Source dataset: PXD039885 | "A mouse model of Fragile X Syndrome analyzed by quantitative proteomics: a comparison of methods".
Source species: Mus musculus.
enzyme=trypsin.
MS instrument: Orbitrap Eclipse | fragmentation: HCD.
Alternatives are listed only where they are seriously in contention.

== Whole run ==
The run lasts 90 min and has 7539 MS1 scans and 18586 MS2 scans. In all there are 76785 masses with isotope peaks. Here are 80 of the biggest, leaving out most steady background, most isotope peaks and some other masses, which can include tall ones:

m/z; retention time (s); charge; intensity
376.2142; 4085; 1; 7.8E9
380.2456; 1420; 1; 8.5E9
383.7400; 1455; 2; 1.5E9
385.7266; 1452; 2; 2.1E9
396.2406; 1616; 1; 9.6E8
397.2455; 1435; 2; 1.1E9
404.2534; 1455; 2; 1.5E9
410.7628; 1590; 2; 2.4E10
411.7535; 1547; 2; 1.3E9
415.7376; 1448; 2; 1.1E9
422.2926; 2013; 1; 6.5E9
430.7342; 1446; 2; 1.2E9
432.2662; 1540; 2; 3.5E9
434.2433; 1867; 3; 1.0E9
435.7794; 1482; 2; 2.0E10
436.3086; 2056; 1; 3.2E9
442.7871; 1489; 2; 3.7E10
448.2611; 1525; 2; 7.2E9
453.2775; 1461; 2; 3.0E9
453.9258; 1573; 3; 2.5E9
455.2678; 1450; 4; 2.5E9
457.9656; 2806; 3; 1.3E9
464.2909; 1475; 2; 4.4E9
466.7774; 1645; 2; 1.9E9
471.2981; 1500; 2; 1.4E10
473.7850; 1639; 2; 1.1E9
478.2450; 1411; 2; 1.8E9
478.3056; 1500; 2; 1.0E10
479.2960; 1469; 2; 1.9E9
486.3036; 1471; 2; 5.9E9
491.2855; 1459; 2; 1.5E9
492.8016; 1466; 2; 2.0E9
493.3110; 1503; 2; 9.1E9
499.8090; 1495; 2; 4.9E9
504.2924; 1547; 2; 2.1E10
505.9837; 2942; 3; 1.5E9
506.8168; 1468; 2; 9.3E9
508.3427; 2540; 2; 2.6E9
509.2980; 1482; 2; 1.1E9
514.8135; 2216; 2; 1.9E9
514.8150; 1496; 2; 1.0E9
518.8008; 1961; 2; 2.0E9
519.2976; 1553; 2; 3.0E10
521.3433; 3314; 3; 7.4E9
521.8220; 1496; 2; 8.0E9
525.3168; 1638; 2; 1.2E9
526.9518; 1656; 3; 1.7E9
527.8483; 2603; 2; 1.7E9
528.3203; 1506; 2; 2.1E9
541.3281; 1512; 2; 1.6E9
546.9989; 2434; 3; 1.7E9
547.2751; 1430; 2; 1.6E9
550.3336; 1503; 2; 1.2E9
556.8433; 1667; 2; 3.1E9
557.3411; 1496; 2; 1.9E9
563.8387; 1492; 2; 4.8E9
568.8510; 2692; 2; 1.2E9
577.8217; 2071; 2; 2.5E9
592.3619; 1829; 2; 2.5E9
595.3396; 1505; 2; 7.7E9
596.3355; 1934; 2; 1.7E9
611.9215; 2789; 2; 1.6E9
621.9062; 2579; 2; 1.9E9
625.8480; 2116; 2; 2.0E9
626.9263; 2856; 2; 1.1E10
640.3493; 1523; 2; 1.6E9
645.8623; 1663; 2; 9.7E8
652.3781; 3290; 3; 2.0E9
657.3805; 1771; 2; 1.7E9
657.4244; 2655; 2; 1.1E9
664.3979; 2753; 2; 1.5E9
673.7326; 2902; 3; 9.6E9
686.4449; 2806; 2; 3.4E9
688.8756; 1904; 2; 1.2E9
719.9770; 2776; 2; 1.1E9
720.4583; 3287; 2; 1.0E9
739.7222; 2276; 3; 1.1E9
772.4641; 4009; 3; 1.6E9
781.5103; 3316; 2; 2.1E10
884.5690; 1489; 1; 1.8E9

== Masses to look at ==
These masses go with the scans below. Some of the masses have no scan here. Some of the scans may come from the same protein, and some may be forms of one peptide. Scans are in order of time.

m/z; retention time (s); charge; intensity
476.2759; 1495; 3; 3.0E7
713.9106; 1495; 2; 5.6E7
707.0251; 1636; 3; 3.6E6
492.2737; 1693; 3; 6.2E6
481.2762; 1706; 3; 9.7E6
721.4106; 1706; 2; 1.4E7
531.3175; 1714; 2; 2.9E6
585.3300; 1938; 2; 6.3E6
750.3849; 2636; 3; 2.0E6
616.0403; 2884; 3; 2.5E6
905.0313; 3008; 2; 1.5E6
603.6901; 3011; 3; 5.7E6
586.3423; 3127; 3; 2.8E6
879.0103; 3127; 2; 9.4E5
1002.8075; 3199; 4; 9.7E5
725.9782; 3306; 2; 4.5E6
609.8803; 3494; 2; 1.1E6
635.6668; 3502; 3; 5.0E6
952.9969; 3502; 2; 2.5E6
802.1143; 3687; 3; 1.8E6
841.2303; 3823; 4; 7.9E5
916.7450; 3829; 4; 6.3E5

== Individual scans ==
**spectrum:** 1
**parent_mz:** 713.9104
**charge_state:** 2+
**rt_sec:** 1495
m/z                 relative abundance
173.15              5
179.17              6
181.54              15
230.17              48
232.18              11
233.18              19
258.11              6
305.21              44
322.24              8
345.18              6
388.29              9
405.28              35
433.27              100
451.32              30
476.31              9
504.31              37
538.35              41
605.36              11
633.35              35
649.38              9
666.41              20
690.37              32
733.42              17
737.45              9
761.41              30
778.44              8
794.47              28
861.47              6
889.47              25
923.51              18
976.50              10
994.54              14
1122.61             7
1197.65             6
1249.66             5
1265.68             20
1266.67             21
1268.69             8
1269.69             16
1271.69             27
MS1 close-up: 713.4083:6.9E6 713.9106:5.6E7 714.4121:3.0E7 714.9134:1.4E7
Interpreted peaks:
mz,ion
451.32,y(1)
538.35,y(2)
666.41,y(3)
737.45,y(4)
794.47,y(5)
923.51,y(6)
994.54,y(7)
433.27,b(1)
504.31,b(2)
633.35,b(3)
690.37,b(4)
761.41,b(5)
889.47,b(6)
976.50,b(7)
649.38,y(3)-NH3
405.28,a(1)
476.31,a(2)
605.36,a(3)
733.42,a(5)
861.47,a(6)
258.11,AEG internal
305.21,cleaved tag
What it could be: {"(+304.21)-QAEGAQSK(+304.21)": "99%"}

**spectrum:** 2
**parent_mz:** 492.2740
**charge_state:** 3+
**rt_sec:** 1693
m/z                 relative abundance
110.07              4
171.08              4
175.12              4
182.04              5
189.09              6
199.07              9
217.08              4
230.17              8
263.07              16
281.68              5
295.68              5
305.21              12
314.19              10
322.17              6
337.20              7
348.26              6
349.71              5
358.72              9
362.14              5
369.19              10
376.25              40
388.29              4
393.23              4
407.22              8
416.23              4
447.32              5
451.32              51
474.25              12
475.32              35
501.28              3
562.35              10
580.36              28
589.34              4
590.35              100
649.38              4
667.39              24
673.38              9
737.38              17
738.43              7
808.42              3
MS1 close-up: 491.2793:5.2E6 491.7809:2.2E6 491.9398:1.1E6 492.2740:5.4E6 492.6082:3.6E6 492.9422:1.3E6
Interpreted peaks:
mz,ion
451.32,y(1)
580.36,y(2)
667.39,y(3)
738.43,y(4)
376.25,b(1)
475.32,b(2)
590.35,b(3)
737.38,b(4)
808.42,b(5)
281.68,y(2)-H2O++
649.38,y(3)-H2O
673.38,b(4)-CH4SO
348.26,a(1)
447.32,a(2)
562.35,a(3)
189.09,SE-CO internal
199.07,SE-H2O internal
217.08,SE internal
263.07,DM(+15.99) internal
362.14,VDM(+15.99) internal
305.21,cleaved tag
What it could be: {"(+304.21)-AVDM(+15.99)ASEK(+304.21)": "99%"}

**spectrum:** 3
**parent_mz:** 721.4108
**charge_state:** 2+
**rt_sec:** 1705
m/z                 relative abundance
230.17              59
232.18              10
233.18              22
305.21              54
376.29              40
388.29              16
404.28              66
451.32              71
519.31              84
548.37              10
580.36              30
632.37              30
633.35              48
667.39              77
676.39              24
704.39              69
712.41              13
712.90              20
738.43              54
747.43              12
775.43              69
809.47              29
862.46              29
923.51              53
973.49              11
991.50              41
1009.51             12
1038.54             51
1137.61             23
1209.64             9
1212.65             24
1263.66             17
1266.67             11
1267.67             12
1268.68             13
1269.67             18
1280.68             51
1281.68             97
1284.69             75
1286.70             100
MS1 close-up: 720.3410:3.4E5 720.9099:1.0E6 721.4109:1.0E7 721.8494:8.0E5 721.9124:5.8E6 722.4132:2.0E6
Interpreted peaks:
mz,ion
451.32,y(1)
580.36,y(2)
667.39,y(3)
738.43,y(4)
809.47,y(5)
923.51,y(6)
1038.54,y(7)
404.28,b(1)
519.31,b(2)
633.35,b(3)
704.39,b(4)
775.43,b(5)
862.46,b(6)
991.50,b(7)
973.49,b(7)-H2O
376.29,a(1)
676.39,a(4)
747.43,a(5)
712.41,precursor-H2O++
712.90,precursor-NH3++
305.21,cleaved tag
What it could be: {"(+304.21)-VDNAASEK(+304.21)": "99%"}

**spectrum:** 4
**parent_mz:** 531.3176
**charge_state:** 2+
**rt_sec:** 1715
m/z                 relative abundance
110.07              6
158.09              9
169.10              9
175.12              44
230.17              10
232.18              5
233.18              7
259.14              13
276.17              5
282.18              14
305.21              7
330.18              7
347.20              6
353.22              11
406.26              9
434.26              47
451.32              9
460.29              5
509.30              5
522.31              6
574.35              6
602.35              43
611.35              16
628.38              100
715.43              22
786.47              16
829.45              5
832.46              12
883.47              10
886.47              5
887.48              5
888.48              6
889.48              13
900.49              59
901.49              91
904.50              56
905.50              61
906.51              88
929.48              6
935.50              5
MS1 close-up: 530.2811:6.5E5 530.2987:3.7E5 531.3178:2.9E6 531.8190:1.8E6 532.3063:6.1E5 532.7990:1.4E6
Interpreted peaks:
mz,ion
175.12,y(1)
276.17,y(2)
347.20,y(3)
460.29,y(4)
628.38,y(6)
434.26,b(1)
602.35,b(3)
715.43,b(4)
786.47,b(5)
158.09,y(1)-NH3
259.14,y(2)-NH3
330.18,y(3)-NH3
611.35,y(6)-NH3
406.26,a(1)
574.35,a(3)
522.31,precursor-H2O++
169.10,PA internal
282.18,PAL internal
353.22,PALA internal
305.21,cleaved tag
What it could be: {"(+304.21)-EPALATR": "99%"}

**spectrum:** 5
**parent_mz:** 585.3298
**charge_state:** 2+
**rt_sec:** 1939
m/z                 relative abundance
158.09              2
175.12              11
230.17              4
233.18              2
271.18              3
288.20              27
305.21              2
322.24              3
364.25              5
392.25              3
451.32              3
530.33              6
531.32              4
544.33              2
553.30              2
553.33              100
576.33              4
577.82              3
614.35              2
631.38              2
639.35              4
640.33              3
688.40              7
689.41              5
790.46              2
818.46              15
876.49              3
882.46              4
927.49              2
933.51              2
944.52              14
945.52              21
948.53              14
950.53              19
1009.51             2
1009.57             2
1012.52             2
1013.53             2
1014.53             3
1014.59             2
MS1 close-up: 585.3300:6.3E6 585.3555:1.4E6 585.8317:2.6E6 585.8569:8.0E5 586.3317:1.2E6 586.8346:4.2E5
Interpreted peaks:
mz,ion
175.12,y(1)
288.20,y(2)
530.33,y(4)
631.38,y(5)
392.25,b(1)
640.33,b(3)
882.46,b(5)
158.09,y(1)-NH3
271.18,y(2)-NH3
614.35,y(5)-NH3
576.33,b(3)-CH4SO
689.41,b(4)-CH4SO
818.46,b(5)-CH4SO
364.25,a(1)
553.33,precursor-CH4SO++
305.21,cleaved tag
What it could be: {"(+304.21)-SM(+15.99)TLEIR": "99%"}

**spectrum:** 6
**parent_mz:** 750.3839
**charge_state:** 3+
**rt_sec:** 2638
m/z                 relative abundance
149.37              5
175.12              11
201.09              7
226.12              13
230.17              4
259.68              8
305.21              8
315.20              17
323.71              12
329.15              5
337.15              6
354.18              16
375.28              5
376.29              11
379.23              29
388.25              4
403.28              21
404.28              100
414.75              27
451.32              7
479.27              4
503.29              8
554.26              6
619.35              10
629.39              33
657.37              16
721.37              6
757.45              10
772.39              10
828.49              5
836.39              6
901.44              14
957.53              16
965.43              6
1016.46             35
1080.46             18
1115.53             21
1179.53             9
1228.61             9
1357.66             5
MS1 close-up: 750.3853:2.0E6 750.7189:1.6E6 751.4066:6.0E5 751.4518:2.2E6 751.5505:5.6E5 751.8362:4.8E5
Interpreted peaks:
mz,ion
175.12,y(1)
503.29,y(4)
721.37,y(6)
836.39,y(7)
965.43,y(8)
1080.46,y(9)
1179.53,y(10)
404.28,b(1)
629.39,b(3)
757.45,b(4)
828.49,b(5)
957.53,b(6)
657.37,y(6)-CH4SO
772.39,y(7)-CH4SO
901.44,y(8)-CH4SO
1016.46,y(9)-CH4SO
1115.53,y(10)-CH4SO
1228.61,y(11)-CH4SO
1357.66,y(12)-CH4SO
376.29,a(1)
201.09,AE internal
226.12,PQ internal
329.15,QAE internal
354.18,PQQ internal
554.26,PQQAE internal
305.21,cleaved tag
What it could be: {"(+304.21)-VPQQAELVDEDAM(+15.99)SQIR": "99%"}

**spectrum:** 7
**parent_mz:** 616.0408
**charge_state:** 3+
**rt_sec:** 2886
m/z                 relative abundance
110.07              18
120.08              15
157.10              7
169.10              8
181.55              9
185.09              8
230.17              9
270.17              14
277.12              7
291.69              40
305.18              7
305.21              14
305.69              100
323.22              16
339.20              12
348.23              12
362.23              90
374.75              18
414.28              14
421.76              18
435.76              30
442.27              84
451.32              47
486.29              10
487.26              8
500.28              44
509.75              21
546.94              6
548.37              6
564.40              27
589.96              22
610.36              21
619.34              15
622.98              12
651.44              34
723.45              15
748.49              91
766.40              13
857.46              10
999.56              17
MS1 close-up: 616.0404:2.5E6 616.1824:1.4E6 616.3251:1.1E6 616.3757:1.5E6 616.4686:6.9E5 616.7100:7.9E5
Interpreted peaks:
mz,ion
451.32,y(1)
564.40,y(2)
651.44,y(3)
748.49,y(4)
374.75,y(4)++
442.27,b(1)
270.17,b(2)++
610.36,b(3)
305.69,b(3)++
723.45,b(4)
362.23,b(4)++
435.76,b(5)++
999.56,b(6)
500.28,b(6)++
414.28,a(1)
157.10,PS-CO internal
169.10,PA internal
185.09,PS internal
277.12,FE internal
110.07,immonium H
120.08,immonium F
305.21,cleaved tag
What it could be: {"(+304.21)-HPALFEVPSLK(+304.21)": "99%"}

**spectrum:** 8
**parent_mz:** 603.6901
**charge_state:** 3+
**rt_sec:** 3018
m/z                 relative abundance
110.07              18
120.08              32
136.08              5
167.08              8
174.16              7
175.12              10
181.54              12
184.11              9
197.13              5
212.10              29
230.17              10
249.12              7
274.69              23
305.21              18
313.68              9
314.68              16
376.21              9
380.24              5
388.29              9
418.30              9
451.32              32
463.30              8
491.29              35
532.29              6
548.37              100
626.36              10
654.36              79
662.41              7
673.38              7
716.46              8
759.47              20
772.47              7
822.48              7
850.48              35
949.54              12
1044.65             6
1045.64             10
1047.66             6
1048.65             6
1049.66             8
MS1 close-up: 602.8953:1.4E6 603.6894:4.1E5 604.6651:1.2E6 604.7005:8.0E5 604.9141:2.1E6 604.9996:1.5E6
Interpreted peaks:
mz,ion
451.32,y(1)
548.37,y(2)
274.69,y(2)++
662.41,y(3)
759.47,y(4)
380.24,y(4)++
491.29,b(1)
654.36,b(2)
850.48,b(4)
949.54,b(5)
463.30,a(1)
626.36,a(2)
822.48,a(4)
184.11,PN-CO internal
197.13,PV internal
212.10,PN internal
136.08,immonium Y
305.21,cleaved tag
What it could be: {"(+304.21)-WYPVVTPNPK(+304.21)": "99%"}

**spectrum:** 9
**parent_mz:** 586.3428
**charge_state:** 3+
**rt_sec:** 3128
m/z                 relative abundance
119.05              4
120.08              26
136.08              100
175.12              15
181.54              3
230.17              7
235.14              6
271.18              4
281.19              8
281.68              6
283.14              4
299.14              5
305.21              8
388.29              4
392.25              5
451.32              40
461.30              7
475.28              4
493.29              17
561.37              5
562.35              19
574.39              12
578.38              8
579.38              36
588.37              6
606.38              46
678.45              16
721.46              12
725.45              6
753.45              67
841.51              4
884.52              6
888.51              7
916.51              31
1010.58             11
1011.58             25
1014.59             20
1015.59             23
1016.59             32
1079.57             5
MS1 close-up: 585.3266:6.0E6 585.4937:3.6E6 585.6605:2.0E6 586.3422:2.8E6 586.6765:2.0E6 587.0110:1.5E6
Interpreted peaks:
mz,ion
451.32,y(1)
579.38,y(2)
678.45,y(3)
841.51,y(4)
392.25,b(1)
493.29,b(2)
606.38,b(3)
753.45,b(4)
916.51,b(5)
1079.57,b(6)
561.37,y(2)-H2O
562.35,y(2)-NH3
281.68,y(2)-NH3++
475.28,b(2)-H2O
588.37,b(3)-H2O
578.38,a(3)
725.45,a(4)
888.51,a(5)
120.08,immonium F
136.08,immonium Y
305.21,cleaved tag
What it could be: {"(+304.21)-STIFYYVQK(+304.21)": "99%"}

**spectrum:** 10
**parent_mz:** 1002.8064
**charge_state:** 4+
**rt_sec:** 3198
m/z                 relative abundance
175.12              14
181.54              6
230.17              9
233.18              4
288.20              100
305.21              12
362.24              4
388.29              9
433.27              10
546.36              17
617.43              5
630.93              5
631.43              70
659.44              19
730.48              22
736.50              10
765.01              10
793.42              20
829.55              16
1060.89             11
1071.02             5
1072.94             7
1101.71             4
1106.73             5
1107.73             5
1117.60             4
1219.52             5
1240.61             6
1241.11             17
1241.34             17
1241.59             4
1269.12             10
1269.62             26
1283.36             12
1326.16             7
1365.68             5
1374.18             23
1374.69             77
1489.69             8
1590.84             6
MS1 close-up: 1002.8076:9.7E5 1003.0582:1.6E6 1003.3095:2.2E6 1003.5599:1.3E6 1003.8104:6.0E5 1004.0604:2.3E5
Interpreted peaks:
mz,ion
175.12,y(1)
288.20,y(2)
793.42,y(6)
1240.61,y(22)++
1269.12,y(23)++
1374.18,y(25)++
362.24,b(1)
433.27,b(2)
546.36,b(3)
659.44,b(4)
730.48,b(5)
829.55,b(6)
631.43,b(7)++
736.50,b(9)++
765.01,b(10)++
1489.69,y(12)-NH3
1365.68,y(25)-NH3++
305.21,cleaved tag
1241.11,y(22)++ iso1
1269.62,y(23)++ iso1
What it could be: {"(+304.21)-GALLAVK(+304.21)PLGPTAAFSASQIPSEREDVQYDLR": "90%"}

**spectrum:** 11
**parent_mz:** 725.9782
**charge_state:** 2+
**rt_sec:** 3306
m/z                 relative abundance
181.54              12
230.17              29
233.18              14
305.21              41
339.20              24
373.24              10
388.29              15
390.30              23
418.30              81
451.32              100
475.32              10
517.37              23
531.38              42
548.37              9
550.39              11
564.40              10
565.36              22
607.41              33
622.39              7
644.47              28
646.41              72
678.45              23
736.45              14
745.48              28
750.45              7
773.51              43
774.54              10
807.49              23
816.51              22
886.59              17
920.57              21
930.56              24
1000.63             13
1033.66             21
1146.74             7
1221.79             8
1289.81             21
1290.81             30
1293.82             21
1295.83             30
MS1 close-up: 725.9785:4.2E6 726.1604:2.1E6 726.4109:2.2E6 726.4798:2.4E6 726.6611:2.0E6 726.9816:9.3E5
Interpreted peaks:
mz,ion
451.32,y(1)
565.36,y(2)
678.45,y(3)
807.49,y(4)
920.57,y(5)
1033.66,y(6)
418.30,b(1)
531.38,b(2)
644.47,b(3)
773.51,b(4)
886.59,b(5)
1000.63,b(6)
390.30,a(1)
305.21,cleaved tag
What it could be: {"(+304.21)-LLLELNK(+304.21)": "75%", "(+304.21)-IILELNK(+304.21)": "10%", "(+304.21)-LLLEINK(+304.21)": "10%"}
The sequence fits with Ile and with Leu.

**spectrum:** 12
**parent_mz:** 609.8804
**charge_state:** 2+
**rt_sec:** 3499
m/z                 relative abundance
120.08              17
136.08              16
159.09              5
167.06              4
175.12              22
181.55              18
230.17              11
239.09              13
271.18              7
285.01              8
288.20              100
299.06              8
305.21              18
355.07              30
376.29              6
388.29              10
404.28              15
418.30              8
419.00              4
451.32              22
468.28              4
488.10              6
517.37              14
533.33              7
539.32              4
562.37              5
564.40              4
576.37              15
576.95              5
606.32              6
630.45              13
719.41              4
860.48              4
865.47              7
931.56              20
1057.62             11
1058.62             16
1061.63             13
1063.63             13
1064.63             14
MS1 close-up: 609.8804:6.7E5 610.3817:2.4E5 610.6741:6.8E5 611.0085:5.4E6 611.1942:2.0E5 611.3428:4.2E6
Interpreted peaks:
mz,ion
175.12,y(1)
288.20,y(2)
404.28,b(1)
517.37,b(2)
630.45,b(3)
931.56,b(5)
271.18,y(2)-NH3
376.29,a(1)
159.09,immonium W
305.21,cleaved tag
What it could be: {"(+304.21)-VLIWDIR": "99%"}

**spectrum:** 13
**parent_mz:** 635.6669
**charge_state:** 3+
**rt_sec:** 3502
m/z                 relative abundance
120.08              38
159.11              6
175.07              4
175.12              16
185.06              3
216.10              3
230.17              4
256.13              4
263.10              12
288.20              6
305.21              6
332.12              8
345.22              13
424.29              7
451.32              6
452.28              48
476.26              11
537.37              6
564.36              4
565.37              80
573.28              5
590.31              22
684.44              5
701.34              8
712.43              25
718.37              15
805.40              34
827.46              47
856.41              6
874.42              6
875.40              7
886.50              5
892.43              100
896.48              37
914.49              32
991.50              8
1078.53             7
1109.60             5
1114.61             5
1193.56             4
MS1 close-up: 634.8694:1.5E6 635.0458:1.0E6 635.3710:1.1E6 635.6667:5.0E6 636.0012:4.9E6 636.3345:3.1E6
Interpreted peaks:
mz,ion
175.12,y(1)
288.20,y(2)
345.22,y(3)
476.26,y(4)
590.31,y(5)
718.37,y(6)
805.40,y(7)
892.43,y(8)
991.50,y(9)
1078.53,y(10)
1193.56,y(11)
452.28,b(1)
565.37,b(2)
712.43,b(3)
827.46,b(4)
914.49,b(5)
573.28,y(5)-NH3
701.34,y(6)-NH3
874.42,y(8)-H2O
875.40,y(8)-NH3
896.48,b(5)-H2O
424.29,a(1)
537.37,a(2)
684.44,a(3)
886.50,a(5)
175.07,SS internal
216.10,SQ internal
263.10,FD internal
120.08,immonium F
305.21,cleaved tag
What it could be: {"(+304.21)-FLFDSVSSQNMGLR": "99%"}

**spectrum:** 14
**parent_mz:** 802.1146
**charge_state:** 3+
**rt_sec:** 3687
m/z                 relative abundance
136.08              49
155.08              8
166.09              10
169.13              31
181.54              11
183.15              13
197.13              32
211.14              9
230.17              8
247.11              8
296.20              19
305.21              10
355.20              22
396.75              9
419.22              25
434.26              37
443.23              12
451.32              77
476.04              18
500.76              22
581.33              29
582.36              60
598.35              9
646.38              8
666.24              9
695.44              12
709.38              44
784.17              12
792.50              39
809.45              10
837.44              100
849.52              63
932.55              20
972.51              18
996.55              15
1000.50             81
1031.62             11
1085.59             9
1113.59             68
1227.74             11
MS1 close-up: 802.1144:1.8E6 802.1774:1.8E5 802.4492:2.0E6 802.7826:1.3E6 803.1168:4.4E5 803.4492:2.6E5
Interpreted peaks:
mz,ion
451.32,y(1)
582.36,y(2)
695.44,y(3)
792.50,y(4)
396.75,y(4)++
849.52,y(5)
996.55,y(6)
646.38,y(9)++
434.26,b(1)
581.33,b(2)
709.38,b(3)
837.44,b(4)
1000.50,b(5)
1113.59,b(6)
932.55,y(6)-CH4SO
1031.62,y(7)-CH4SO
1227.74,y(9)-CH4SO
809.45,a(4)
972.51,a(5)
1085.59,a(6)
155.08,GP internal
169.13,PV-CO internal
183.15,LP-CO internal
197.13,PV internal
211.14,LP internal
247.11,VM(+15.99) internal
296.20,PVV internal
443.23,PVVM(+15.99) internal
136.08,immonium Y
305.21,cleaved tag
What it could be: {"(+304.21)-EFQQYLPVVM(+15.99)GPLMK(+304.21)": "99%"}

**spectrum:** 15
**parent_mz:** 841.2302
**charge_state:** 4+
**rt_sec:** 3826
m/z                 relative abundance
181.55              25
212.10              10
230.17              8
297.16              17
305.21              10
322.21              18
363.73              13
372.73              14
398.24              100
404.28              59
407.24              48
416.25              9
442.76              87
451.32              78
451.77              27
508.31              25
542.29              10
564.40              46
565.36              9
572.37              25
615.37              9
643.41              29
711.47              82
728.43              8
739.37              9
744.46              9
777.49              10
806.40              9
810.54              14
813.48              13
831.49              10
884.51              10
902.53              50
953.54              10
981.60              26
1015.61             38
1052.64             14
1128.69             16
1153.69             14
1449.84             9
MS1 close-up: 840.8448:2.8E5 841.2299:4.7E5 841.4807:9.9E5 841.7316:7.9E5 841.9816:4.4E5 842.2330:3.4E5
Interpreted peaks:
mz,ion
451.32,y(1)
564.40,y(2)
711.47,y(3)
810.54,y(4)
981.60,y(6)
1052.64,y(7)
1153.69,y(8)
1449.84,y(11)
404.28,b(1)
572.37,b(3)
643.41,b(4)
744.46,b(5)
831.49,b(6)
902.53,b(7)
1015.61,b(8)
1128.69,b(9)
813.48,b(6)-H2O
884.51,b(7)-H2O
212.10,NP internal
297.16,PAQ internal
398.24,IGIN internal
305.21,cleaved tag
What it could be: {"(+304.21)-VPAATSAIITNDGIGINPAQTAGNVFLK(+304.21)": "99%"}

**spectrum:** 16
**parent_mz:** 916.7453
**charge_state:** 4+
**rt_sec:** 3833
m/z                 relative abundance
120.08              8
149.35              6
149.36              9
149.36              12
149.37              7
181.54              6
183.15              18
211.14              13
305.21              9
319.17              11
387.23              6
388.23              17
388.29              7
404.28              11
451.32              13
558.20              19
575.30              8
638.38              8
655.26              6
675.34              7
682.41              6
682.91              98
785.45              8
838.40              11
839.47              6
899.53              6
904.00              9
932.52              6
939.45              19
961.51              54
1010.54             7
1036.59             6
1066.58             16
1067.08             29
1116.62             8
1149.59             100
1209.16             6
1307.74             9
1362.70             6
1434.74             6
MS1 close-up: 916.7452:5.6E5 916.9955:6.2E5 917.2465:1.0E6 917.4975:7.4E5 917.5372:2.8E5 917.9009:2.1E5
Interpreted peaks:
mz,ion
319.17,y(3)
675.34,y(6)
838.40,y(7)
939.45,y(8)
1149.59,y(10)
575.30,y(10)++
1362.70,y(12)
404.28,b(1)
638.38,b(3)
785.45,b(4)
932.52,b(5)
682.91,b(6)++
839.47,b(9)++
904.00,b(10)++
961.51,b(11)++
1066.58,b(13)++
183.15,PL-CO internal
211.14,PL internal
558.20,PSEED internal
655.26,PSEEDP internal
120.08,immonium F
305.21,cleaved tag
1067.08,b(13)++ iso1
What it could be: {"(+304.21)-VSFFFK(+304.21)PSEEDPLVANVPLTYQVEGSR": "99%"}

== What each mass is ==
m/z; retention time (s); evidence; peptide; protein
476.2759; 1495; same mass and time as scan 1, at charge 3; (+304.21)-QAEGAQSK(+304.21); Pip5k1c
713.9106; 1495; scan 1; (+304.21)-QAEGAQSK(+304.21); Pip5k1c
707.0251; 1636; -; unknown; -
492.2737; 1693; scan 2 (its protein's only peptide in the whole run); (+304.21)-AVDM(+15.99)ASEK(+304.21); Sarnp (rests on one peptide)
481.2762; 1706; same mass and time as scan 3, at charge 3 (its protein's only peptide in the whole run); (+304.21)-VDNAASEK(+304.21); Cstf2 (or a close relative) (rests on one peptide)
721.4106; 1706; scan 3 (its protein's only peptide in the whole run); (+304.21)-VDNAASEK(+304.21); Cstf2 (or a close relative) (rests on one peptide)
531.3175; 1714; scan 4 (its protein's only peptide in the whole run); (+304.21)-EPALATR; Map1s (rests on one peptide)
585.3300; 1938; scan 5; (+304.21)-SM(+15.99)TLEIR; Sdha
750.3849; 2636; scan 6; (+304.21)-VPQQAELVDEDAM(+15.99)SQIR; Katnb1
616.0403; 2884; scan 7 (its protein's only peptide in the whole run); (+304.21)-HPALFEVPSLK(+304.21); Nrbp1 (rests on one peptide)
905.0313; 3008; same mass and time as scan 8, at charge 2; (+304.21)-WYPVVTPNPK(+304.21); Dab2ip
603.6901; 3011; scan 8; (+304.21)-WYPVVTPNPK(+304.21); Dab2ip
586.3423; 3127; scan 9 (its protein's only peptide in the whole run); (+304.21)-STIFYYVQK(+304.21); Hectd1 (rests on one peptide)
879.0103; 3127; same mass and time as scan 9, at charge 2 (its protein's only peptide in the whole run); (+304.21)-STIFYYVQK(+304.21); Hectd1 (rests on one peptide)
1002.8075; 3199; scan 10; (+304.21)-GALLAVK(+304.21)PLGPTAAFSASQIPSEREDVQYDLR; Pip5k1c
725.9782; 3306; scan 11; (+304.21)-LLLELNK(+304.21) (I or L uncertain); Prex2 (or a close relative)
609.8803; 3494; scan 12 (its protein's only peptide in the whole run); (+304.21)-VLIWDIR; Dcaf5 (rests on one peptide)
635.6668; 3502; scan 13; (+304.21)-FLFDSVSSQNMGLR; Ipo5
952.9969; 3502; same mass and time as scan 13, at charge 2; (+304.21)-FLFDSVSSQNMGLR; Ipo5
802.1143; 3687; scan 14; (+304.21)-EFQQYLPVVM(+15.99)GPLMK(+304.21); Ipo5
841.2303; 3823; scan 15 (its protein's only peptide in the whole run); (+304.21)-VPAATSAIITNDGIGINPAQTAGNVFLK(+304.21); Ufm1 (rests on one peptide)
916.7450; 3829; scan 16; (+304.21)-VSFFFK(+304.21)PSEEDPLVANVPLTYQVEGSR; Prex2

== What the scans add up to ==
- Scans 1 and 10: 2 peptides of Phosphatidylinositol 4-phosphate 5-kinase type-1 gamma (Pip5k1c, O70161). These scans cover residues 334-341 and 460-491 of its 661 residues.
- Scans 11 and 16: 2 peptides of Phosphatidylinositol 3,4,5-trisphosphate-dependent Rac exchanger 2 protein (Prex2, Q3LAC4). These scans cover residues 124-130 and 1340-1366 of its 1598 residues. 1 of the peptides could also come from a close relative.
- Scans 13 and 14: 2 peptides of Importin-5 (Ipo5, Q8BKC5). These scans cover residues 135-148 and 618-632 of its 1097 residues.